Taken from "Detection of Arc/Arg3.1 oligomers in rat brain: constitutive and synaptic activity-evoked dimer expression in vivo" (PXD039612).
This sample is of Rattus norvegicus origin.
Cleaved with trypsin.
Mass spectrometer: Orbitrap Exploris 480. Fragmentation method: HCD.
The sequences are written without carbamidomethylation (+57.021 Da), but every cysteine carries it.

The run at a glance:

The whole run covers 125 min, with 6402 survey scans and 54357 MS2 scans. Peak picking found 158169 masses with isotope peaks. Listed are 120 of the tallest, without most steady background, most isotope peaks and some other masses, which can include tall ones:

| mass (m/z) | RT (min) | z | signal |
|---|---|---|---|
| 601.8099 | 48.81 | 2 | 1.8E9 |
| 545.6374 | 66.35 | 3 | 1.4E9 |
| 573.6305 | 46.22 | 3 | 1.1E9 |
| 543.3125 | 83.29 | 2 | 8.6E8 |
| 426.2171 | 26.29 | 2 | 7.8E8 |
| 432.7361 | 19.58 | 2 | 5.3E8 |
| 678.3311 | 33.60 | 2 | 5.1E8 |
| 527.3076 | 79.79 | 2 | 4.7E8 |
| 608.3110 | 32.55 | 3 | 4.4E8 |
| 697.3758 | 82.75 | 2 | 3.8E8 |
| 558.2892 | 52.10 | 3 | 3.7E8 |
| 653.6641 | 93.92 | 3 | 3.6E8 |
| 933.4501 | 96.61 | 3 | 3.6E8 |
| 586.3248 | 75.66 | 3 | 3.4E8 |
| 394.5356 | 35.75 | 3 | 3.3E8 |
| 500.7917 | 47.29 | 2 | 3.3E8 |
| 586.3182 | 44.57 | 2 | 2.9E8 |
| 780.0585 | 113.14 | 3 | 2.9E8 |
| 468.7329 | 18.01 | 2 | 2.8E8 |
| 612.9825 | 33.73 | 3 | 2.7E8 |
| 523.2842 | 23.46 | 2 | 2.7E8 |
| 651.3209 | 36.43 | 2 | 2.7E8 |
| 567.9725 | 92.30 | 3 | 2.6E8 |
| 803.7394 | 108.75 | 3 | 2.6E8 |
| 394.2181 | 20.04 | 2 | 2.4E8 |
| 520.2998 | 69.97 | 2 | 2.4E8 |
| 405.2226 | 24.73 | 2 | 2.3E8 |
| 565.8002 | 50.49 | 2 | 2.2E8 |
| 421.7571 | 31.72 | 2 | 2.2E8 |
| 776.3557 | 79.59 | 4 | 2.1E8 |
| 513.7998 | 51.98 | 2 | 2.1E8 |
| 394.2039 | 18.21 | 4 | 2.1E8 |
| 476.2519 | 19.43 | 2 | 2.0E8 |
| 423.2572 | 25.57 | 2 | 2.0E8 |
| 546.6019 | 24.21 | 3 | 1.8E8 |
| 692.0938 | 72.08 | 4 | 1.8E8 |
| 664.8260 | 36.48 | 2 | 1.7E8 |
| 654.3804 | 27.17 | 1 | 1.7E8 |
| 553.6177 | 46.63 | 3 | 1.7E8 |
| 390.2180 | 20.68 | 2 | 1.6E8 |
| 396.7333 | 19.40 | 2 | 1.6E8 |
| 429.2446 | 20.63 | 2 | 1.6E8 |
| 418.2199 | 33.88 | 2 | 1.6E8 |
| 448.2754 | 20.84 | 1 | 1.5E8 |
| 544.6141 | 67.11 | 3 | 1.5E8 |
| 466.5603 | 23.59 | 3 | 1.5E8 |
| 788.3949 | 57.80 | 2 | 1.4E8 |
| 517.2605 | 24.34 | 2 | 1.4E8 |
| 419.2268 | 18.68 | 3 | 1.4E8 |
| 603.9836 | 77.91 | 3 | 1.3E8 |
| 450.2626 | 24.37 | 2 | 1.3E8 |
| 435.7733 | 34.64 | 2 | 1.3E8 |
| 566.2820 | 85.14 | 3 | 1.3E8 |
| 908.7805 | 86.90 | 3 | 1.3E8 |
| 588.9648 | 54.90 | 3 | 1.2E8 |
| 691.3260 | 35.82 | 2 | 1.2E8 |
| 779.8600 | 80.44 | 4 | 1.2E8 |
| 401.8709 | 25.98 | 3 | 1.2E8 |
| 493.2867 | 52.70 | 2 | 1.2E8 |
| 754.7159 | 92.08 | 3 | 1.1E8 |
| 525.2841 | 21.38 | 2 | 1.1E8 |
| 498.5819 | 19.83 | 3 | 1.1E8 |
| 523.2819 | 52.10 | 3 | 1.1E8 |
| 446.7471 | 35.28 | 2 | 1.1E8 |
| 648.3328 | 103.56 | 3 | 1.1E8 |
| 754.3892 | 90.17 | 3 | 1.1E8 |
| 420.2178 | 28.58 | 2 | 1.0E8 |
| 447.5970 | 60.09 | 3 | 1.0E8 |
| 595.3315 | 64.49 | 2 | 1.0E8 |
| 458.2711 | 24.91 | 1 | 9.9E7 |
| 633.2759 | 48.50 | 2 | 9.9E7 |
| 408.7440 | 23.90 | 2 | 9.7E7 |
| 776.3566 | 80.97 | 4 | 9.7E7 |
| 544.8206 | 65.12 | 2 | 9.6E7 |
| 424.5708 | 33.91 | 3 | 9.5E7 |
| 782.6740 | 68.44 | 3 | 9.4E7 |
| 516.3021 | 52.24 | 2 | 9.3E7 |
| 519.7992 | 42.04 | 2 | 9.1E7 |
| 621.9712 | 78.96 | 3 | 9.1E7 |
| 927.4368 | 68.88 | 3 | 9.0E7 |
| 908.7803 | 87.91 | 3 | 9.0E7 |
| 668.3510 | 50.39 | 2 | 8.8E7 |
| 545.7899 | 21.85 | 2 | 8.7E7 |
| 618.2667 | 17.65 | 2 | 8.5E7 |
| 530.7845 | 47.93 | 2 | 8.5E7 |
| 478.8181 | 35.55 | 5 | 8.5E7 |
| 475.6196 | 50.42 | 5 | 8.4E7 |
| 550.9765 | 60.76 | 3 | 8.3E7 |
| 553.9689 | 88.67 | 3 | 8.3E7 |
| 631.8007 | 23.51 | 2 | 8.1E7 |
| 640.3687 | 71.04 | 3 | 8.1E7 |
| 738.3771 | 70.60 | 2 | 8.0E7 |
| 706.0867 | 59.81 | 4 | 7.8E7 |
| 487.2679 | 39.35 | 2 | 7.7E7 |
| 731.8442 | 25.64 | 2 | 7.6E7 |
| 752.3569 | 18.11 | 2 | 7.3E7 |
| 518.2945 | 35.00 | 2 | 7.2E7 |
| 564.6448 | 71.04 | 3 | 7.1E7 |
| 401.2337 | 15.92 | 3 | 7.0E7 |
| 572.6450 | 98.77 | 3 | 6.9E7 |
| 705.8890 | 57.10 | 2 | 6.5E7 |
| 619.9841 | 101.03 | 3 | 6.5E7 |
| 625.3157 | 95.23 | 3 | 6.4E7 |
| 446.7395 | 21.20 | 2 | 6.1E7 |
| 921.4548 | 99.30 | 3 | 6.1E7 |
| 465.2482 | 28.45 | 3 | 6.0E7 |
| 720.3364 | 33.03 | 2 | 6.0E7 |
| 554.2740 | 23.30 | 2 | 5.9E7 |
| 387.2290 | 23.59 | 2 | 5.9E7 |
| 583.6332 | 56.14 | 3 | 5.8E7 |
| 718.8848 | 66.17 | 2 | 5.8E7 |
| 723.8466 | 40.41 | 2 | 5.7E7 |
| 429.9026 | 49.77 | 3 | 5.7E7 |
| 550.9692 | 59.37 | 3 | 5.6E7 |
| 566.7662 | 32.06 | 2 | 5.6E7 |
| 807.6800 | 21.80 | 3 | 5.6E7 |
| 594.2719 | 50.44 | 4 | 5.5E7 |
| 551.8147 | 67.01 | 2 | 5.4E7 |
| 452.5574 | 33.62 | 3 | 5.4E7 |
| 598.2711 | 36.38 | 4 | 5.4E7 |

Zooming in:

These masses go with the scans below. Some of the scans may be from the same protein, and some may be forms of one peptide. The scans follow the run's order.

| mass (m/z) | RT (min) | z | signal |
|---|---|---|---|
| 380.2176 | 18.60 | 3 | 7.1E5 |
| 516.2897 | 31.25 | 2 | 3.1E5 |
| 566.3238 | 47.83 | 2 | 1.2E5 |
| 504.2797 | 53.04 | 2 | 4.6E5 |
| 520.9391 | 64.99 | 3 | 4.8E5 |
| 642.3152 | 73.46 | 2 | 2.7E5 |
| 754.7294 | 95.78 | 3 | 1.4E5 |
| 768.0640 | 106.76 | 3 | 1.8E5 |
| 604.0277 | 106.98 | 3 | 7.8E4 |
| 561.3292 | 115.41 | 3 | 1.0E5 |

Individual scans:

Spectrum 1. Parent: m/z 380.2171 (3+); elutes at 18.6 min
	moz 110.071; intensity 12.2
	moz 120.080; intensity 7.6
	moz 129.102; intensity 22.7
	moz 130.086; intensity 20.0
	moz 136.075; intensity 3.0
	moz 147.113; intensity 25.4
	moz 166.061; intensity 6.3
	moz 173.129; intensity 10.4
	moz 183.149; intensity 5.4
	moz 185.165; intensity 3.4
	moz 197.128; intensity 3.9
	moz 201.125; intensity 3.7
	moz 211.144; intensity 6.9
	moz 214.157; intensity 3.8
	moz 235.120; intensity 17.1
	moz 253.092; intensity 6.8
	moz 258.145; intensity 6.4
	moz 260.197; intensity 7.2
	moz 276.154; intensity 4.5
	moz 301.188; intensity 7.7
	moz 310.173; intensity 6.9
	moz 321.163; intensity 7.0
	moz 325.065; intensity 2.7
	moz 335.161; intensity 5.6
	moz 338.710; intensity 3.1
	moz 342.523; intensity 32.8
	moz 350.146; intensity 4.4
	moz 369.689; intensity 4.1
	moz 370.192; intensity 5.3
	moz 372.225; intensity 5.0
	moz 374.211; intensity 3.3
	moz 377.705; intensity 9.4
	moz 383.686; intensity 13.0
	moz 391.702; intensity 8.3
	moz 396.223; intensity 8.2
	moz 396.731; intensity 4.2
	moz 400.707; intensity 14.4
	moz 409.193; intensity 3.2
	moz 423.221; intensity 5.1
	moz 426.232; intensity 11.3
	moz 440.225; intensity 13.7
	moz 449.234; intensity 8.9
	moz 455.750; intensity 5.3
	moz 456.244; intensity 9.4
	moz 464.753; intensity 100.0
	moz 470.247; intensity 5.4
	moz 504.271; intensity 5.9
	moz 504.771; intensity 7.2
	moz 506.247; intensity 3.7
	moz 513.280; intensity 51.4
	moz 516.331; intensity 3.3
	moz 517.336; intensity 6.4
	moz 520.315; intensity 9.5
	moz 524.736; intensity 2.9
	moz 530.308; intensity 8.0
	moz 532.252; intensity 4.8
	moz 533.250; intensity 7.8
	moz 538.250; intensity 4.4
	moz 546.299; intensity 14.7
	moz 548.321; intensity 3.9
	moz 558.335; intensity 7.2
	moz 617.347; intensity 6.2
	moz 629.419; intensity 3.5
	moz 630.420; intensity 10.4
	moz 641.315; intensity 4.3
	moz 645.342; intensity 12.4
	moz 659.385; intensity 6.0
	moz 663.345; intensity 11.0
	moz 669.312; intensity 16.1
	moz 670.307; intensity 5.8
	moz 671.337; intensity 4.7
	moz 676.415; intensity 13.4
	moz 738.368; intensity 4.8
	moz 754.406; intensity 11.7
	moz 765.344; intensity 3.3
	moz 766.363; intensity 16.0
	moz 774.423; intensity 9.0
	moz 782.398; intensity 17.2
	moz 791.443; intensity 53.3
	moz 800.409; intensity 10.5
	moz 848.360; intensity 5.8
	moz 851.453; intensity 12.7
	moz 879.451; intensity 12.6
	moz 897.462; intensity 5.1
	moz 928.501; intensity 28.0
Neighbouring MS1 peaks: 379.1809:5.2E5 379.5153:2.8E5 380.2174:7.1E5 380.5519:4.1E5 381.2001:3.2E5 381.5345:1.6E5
Assignments: imm H 110.07, y1-H2O 129.10, y1-NH3 130.09, imm Y 136.08, y1 147.11, a2 183.15, b2 211.14, PH internal 235.12, HD internal 253.09, y2 260.20, b5^2+ 310.17, y5^2+ 338.71, y8^3+ 342.52, PHD internal 350.15, precursor-H2O^3+ 374.21, y6^2+ 396.22, HDR internal 409.19, b7^2+ 440.23, y7-H2O^2+ 455.75, y7-NH3^2+ 456.24, y7^2+ 464.75, y8-H2O^2+ 504.27, y8-NH3^2+ 504.77, PHDR internal 506.25, y8^2+ 513.28, y4 520.32, RPYL internal 530.31, DRPY internal 532.25, y5-NH3 659.39, y5 676.42, PHDRPY internal 766.36, y6 791.44, a7 851.45, b7 879.45, y7 928.50
Shortlist:
1. LPHDRPYLK	99%

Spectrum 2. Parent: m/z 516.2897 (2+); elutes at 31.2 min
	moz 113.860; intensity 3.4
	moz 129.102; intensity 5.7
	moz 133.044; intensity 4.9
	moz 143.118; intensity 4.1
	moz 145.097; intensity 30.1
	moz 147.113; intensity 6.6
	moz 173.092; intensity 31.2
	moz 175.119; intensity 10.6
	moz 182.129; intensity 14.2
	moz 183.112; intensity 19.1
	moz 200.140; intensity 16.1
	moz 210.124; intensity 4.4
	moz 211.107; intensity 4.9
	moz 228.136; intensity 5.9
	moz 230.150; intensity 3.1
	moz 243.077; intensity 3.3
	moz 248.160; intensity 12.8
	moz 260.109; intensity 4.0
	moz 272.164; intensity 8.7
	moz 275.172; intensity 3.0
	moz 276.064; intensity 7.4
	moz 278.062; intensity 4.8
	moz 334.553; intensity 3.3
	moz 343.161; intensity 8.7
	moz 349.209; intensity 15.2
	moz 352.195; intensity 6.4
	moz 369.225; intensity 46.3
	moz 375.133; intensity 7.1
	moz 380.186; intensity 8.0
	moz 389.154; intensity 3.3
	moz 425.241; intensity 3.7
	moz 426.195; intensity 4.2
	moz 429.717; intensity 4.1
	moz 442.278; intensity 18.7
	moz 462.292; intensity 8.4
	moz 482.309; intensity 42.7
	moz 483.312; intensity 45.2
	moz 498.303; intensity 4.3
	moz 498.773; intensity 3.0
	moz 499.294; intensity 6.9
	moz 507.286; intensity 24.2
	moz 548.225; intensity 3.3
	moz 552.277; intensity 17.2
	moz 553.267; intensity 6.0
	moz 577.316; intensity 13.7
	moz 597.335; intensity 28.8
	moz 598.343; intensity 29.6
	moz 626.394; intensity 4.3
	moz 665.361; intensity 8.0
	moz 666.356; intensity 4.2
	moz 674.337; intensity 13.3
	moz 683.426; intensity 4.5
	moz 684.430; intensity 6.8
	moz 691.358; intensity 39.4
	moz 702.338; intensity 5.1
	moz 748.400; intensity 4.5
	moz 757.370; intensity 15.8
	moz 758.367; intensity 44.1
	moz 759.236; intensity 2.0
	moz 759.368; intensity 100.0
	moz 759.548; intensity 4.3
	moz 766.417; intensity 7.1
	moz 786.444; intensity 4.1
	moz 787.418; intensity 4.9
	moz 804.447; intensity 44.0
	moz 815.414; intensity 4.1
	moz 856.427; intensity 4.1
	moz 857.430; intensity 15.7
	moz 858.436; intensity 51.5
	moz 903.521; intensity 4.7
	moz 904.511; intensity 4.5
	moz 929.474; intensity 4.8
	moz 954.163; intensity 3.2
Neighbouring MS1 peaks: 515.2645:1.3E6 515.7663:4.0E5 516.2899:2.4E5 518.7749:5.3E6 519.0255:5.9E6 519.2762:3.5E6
Assignments: y1-H2O 129.10, y1 147.11, a2 200.14, b2-H2O 210.12, b2-NH3 211.11, b2 228.14, y2-H2O 230.15, y2 248.16, LND internal 343.16, y3 349.21, y4 462.29, precursor-H2O^2+ 507.29, b5-H2O 552.28, b5-NH3 553.27, y5 577.32, b6-H2O 665.36, b6-NH3 666.36, y6-NH3 674.34, y6 691.36, b7-H2O 766.42, y7-H2O 786.44, y7-NH3 787.42, y7 804.45, y8 903.52
Shortlist:
1. QVLNDLTTK	99%
Probably mixed in: TAVCDIPPR (2+), giving b2 173.09, y1 175.12, y3 369.23, y4 482.31, y5 597.34, y6 757.37

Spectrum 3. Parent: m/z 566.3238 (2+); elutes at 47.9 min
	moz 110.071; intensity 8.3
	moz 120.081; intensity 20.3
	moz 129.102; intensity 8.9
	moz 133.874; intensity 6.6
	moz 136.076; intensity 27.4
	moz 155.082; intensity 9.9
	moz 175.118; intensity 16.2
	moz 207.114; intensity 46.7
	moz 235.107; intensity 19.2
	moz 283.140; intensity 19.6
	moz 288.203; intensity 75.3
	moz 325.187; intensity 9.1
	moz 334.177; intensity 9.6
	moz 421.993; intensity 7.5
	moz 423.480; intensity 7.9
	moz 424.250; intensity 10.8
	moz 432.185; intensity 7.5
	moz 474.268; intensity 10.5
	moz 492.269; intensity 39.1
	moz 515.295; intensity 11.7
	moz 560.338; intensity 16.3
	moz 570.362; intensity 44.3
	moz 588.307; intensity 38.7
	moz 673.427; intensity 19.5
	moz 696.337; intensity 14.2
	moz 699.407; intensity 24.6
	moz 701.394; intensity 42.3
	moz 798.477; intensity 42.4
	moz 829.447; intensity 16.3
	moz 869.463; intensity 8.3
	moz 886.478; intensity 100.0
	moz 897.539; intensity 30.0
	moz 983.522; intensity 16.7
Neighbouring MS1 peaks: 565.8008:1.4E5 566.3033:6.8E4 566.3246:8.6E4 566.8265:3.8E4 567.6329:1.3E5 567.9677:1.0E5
Assignments: y1-H2O 129.10, imm Y 136.08, a2 207.11, b2 235.11, PNL internal 325.19, b3 334.18, y5 570.36, y6 699.41, y7 798.48, b8 886.48, y8 897.54
Shortlist:
1. AYVVEPNLVK	99%
Probably mixed in: FPGQLNADLR (2+), giving y1 175.12, y2 288.20, y4 474.27, y5 588.31, y6 701.39, y9 983.52

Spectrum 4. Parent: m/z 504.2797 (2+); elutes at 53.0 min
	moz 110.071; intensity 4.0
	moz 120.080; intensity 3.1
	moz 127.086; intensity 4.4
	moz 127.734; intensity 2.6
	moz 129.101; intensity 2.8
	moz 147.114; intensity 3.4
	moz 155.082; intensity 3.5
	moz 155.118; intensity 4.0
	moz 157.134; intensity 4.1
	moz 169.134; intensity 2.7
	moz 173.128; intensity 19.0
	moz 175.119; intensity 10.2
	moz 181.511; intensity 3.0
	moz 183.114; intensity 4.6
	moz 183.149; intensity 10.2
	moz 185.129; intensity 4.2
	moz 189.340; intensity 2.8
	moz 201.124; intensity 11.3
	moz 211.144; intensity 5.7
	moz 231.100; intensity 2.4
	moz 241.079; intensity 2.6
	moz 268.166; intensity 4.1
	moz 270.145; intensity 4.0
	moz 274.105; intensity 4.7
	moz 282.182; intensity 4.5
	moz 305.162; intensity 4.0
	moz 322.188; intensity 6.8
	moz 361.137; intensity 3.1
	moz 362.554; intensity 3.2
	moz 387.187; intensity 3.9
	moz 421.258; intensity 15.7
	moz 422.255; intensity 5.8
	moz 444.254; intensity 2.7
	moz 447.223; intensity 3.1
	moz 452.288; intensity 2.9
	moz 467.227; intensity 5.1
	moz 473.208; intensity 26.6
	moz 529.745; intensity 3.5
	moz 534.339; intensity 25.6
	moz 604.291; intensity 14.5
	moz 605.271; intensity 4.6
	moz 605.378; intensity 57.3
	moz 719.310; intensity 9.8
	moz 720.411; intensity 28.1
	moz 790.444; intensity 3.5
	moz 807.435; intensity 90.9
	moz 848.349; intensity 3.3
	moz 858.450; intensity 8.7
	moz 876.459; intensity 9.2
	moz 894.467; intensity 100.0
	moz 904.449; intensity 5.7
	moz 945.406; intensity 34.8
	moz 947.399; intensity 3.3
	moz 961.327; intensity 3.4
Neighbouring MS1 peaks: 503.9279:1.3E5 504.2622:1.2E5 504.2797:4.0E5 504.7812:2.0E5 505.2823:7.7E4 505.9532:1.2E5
Assignments: imm F 120.08, AL-CO internal 157.13, a2 173.13, y1 175.12, b2-H2O 183.11, AL internal 185.13, b2 201.12, b3-H2O 270.15, SDA internal 274.11, y2-NH3 305.16, y2 322.19, SSDA internal 361.14, SDAL internal 387.19, y3 421.26, y4 534.34, y5 605.38, y6 720.41, y7 807.44, y8-H2O 876.46, y8 894.47
Shortlist:
1. LSSDALVFR	99%
Probably mixed in: LGPLALPEDHYER (3+), giving b3 268.17, b5 452.29, y3 467.23, y5 719.31, y6 848.35, y7 945.41

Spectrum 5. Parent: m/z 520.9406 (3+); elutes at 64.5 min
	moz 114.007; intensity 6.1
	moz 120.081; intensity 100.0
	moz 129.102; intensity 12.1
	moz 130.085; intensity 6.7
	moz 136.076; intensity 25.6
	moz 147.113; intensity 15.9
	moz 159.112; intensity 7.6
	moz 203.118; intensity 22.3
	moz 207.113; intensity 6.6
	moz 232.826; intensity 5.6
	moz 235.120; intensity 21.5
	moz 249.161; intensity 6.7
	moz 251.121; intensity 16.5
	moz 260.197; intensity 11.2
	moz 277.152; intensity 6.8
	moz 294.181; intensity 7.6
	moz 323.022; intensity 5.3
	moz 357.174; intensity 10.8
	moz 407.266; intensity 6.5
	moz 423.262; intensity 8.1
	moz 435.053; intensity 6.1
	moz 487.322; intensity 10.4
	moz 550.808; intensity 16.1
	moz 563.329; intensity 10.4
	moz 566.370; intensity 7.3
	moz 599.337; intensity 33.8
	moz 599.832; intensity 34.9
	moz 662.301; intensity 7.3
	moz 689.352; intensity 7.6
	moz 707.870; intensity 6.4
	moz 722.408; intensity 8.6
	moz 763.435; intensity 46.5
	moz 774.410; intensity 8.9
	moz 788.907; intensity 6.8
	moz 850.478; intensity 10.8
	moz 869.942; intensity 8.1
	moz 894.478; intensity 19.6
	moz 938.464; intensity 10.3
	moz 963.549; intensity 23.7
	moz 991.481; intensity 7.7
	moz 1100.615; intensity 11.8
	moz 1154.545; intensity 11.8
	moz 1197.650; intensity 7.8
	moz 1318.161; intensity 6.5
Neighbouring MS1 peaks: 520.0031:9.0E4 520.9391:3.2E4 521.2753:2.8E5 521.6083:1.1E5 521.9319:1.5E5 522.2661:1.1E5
Assignments: imm F 120.08, y1-H2O 129.10, y1-NH3 130.09, imm Y 136.08, y1 147.11, a2 207.11, PH internal 235.12, LY-CO internal 249.16, y2 260.20, LY internal 277.15, LQD internal 357.17, y3 423.26, y9^2+ 550.81, y10^2+ 599.34, y6 722.41, y7 850.48, y8 963.55, y9 1100.62, y10 1197.65
Shortlist:
1. FSEPHLQDALYLK	99%

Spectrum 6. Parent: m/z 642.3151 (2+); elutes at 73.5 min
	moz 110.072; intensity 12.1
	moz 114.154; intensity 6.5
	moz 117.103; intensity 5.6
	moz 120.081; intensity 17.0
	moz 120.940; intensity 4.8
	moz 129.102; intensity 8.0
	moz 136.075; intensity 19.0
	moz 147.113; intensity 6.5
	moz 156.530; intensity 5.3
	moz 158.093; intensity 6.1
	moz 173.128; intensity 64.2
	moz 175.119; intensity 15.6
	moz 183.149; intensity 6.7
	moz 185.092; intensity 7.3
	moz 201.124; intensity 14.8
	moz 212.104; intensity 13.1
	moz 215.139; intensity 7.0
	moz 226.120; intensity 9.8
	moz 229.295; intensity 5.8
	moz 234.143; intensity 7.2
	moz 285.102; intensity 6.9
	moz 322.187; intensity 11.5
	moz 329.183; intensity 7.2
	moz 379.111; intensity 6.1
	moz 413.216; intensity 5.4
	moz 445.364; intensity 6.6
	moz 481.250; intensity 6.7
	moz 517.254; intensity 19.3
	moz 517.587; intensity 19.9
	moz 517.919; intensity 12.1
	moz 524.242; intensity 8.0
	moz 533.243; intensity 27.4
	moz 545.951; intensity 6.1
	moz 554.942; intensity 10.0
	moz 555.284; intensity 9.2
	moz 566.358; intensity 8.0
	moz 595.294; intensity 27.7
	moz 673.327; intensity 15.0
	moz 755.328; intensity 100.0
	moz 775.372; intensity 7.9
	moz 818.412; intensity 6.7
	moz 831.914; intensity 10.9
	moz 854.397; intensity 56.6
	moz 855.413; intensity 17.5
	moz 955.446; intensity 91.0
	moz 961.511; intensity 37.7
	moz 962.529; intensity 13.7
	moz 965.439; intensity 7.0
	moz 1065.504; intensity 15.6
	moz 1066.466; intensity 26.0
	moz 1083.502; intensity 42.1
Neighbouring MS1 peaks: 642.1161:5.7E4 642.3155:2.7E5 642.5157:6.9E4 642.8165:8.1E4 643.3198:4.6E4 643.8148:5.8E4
Assignments: imm F 120.08, y1-NH3 158.09, a2 173.13, y1 175.12, b2 201.12, y2 322.19, b3 329.18, y4 595.29, y5 755.33, y6 854.40, y7 955.45, y8 1083.50
Shortlist:
1. SLQTVCSWFR	99%

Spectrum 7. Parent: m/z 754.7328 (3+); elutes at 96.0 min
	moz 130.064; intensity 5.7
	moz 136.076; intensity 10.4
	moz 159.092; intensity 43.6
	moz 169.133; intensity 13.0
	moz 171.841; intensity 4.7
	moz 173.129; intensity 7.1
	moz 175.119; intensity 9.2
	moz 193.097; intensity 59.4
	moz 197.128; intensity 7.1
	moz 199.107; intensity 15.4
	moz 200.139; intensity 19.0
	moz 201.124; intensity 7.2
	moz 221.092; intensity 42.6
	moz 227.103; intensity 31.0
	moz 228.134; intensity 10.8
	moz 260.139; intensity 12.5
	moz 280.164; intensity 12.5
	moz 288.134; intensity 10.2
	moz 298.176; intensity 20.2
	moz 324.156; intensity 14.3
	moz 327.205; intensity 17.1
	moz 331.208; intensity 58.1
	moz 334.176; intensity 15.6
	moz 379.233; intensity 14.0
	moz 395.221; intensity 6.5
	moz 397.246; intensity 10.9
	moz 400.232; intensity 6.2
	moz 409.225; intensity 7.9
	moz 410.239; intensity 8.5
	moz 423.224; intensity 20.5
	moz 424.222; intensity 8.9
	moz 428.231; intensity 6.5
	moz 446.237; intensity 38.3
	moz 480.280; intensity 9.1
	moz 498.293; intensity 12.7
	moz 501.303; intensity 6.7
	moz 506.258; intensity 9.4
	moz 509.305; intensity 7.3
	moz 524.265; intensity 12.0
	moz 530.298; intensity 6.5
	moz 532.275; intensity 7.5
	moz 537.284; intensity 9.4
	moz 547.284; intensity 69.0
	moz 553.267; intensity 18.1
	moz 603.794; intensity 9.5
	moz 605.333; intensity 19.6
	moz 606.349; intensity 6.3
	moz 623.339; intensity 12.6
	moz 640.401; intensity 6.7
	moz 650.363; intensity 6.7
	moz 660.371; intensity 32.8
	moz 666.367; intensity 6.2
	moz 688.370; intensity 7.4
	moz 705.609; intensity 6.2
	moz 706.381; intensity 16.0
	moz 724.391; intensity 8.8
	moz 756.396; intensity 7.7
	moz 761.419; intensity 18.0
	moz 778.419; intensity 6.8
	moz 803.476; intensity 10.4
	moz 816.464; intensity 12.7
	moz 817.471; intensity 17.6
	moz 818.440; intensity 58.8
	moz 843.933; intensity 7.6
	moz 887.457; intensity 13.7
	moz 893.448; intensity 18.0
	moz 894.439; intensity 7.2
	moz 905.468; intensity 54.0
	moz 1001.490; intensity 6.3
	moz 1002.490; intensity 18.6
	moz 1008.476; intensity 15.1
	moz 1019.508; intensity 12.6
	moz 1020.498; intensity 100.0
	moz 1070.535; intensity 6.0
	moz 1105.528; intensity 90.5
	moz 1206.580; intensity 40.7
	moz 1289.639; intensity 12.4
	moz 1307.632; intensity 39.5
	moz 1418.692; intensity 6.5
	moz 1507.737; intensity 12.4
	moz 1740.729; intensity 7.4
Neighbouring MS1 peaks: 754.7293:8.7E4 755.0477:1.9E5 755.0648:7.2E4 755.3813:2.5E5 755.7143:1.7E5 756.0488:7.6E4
Assignments: imm Y 136.08, y1 175.12, a2 200.14, b2 228.13, b3 327.21, y3 409.23, b4-H2O 410.24, b5-H2O 509.31, y4 537.28, y9^2+ 553.27, b6 640.40, y5 650.36, y6 778.42, b7 803.48, y7 893.45, y8 1008.48, y9 1105.53
Shortlist:
1. NLVTVLYPSGIPDDQLQAYR	99%

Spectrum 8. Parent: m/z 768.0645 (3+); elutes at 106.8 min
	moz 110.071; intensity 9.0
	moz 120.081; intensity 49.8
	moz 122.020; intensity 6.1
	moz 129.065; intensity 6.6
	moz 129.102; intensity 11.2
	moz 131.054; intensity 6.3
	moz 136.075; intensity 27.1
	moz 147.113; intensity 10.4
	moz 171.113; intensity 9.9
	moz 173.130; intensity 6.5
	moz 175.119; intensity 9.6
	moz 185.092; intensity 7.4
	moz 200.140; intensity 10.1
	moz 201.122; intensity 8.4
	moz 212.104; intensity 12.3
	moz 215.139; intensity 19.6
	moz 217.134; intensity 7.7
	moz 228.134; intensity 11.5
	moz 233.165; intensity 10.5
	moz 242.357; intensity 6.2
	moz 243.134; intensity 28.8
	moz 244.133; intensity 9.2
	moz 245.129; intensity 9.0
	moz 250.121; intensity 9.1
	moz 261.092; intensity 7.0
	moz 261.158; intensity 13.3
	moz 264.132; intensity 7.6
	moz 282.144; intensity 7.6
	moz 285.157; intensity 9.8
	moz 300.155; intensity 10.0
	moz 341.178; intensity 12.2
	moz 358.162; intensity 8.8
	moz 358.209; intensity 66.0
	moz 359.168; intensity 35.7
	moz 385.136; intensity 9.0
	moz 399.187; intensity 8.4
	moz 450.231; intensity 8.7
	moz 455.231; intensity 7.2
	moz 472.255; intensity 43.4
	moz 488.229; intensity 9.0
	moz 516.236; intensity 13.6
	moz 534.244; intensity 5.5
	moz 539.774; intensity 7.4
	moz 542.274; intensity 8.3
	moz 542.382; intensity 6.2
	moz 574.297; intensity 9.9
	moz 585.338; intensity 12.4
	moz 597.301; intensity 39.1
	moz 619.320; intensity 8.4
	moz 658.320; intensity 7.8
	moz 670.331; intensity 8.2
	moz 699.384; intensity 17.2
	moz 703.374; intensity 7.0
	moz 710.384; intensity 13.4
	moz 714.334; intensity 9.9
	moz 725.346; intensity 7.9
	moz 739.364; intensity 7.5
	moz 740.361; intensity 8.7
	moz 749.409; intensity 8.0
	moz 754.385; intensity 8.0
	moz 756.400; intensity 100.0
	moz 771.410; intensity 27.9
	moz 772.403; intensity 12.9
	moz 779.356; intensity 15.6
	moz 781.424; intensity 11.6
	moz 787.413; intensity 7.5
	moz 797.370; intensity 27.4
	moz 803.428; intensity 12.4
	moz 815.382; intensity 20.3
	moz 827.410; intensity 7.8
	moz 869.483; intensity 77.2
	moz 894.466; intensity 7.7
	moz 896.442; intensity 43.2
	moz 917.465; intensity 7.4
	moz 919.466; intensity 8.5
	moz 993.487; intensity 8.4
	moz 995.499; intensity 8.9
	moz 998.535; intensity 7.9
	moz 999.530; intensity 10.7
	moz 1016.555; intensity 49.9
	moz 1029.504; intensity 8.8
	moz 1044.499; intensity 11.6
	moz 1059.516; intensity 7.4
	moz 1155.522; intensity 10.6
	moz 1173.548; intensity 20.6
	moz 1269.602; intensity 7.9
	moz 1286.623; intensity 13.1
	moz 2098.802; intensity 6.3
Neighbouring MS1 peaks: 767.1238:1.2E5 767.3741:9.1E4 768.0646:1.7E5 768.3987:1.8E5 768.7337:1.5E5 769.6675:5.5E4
Assignments: imm F 120.08, y1-H2O 129.10, y1 147.11, IG internal 171.11, NL-CO internal 200.14, NP internal 212.10, a2 215.14, PF-CO internal 217.13, NL internal 228.13, b2 243.13, y2-NH3 244.13, PF internal 245.13, y2 261.16, b3-H2O 282.14, IGN internal 285.16, b3 300.16, y3-NH3 341.18, y3 358.21, y4-NH3 455.23, y4 472.26, b5 516.24, y5 585.34, PTTPFN internal 658.32, y6 699.38, b7 714.33, y7-NH3 739.36, y7 756.40, b8-H2O 797.37, b8 815.38, y8 869.48, y18-NH3^2+ 993.49, y9-NH3 999.53, y9 1016.56, b10 1059.52, b11-H2O 1155.52, b11 1173.55, b12-NH3 1269.60, b12 1286.62
Shortlist:
1. IEGSEPTTPFNLFIGNLNPNK	99%

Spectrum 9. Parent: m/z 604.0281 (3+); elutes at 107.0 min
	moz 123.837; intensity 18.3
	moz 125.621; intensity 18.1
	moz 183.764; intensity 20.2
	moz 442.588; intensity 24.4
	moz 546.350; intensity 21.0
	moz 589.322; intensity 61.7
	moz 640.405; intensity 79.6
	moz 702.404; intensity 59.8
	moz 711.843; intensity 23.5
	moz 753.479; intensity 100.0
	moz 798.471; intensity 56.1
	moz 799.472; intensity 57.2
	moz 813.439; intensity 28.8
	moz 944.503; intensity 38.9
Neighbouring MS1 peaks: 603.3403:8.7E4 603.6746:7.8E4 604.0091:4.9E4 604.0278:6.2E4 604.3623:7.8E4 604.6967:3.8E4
Assignments: y5 589.32, b6 640.41, y6 702.40, b7 753.48, y7-NH3 813.44, y8 944.50
Shortlist:
1. KLLVDAILNQLVDVEK	90%

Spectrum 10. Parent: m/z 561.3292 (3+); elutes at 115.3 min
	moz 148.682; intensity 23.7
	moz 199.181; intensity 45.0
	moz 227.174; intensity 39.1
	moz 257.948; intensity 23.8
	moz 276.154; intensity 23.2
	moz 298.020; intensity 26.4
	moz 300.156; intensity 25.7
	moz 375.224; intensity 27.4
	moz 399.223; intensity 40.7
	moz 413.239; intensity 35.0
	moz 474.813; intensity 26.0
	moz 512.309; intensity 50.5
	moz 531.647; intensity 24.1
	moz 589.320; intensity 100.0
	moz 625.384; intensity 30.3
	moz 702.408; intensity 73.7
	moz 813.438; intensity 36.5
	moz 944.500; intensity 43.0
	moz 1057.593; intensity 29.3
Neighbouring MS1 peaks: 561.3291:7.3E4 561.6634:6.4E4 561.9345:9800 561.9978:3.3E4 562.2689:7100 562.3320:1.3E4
Compared with scan 9, the neutral mass is about 128.10 Da lighter. The peaks in common include scan 9's y5, y6 and y8. Shifted by that mass: that scan's b6 to 512.31 (b5 here), b7 to 625.38 (b6 here).
Assignments: a2 199.18, b2 227.17, y2 276.15, DAI internal 300.16, y3 375.22, LVDA internal 399.22, DAIL internal 413.24, b5 512.31, y5 589.32, b6 625.38, y6 702.41, y7-NH3 813.44, y8 944.50, y9 1057.59
Shortlist:
1. LLVDAILNQLVDVEK	99%

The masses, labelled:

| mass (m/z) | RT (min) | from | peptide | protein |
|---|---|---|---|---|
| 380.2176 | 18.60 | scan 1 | LPHDRPYLK | Ufsp2 |
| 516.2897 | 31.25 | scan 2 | QVLNDLTTK | Ufsp2 |
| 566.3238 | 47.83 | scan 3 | AYVVEPNLVK | Pgap4 |
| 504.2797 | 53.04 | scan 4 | LSSDALVFR | Ufsp2 |
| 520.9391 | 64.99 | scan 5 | FSEPHLQDALYLK | Pgap4 |
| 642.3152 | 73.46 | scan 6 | SLQTVCSWFR | Ufsp2 |
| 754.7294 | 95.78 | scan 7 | NLVTVLYPSGIPDDQLQAYR | Ufsp2 |
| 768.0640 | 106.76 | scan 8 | IEGSEPTTPFNLFIGNLNPNK | Ncl |
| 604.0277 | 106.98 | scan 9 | KLLVDAILNQLVDVEK | Ufsp2 |
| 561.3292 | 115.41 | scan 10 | LLVDAILNQLVDVEK | Ufsp2 |

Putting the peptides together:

- Scans 1, 2, 4, 6, 7, 9 and 10: 7 peptides of Ufm1-specific protease 2 (Ufsp2, Q5XIB4). These scans cover residues 31-48, 159-174, 200-219, 228-236 and 298-307 of its 461 residues.
- Scans 3 and 5: 2 peptides of GPI-N-acetylgalactosamine transferase PGAP4 (Pgap4, Q5EB73). These scans cover residues 232-244 and 377-386 of its 403 residues.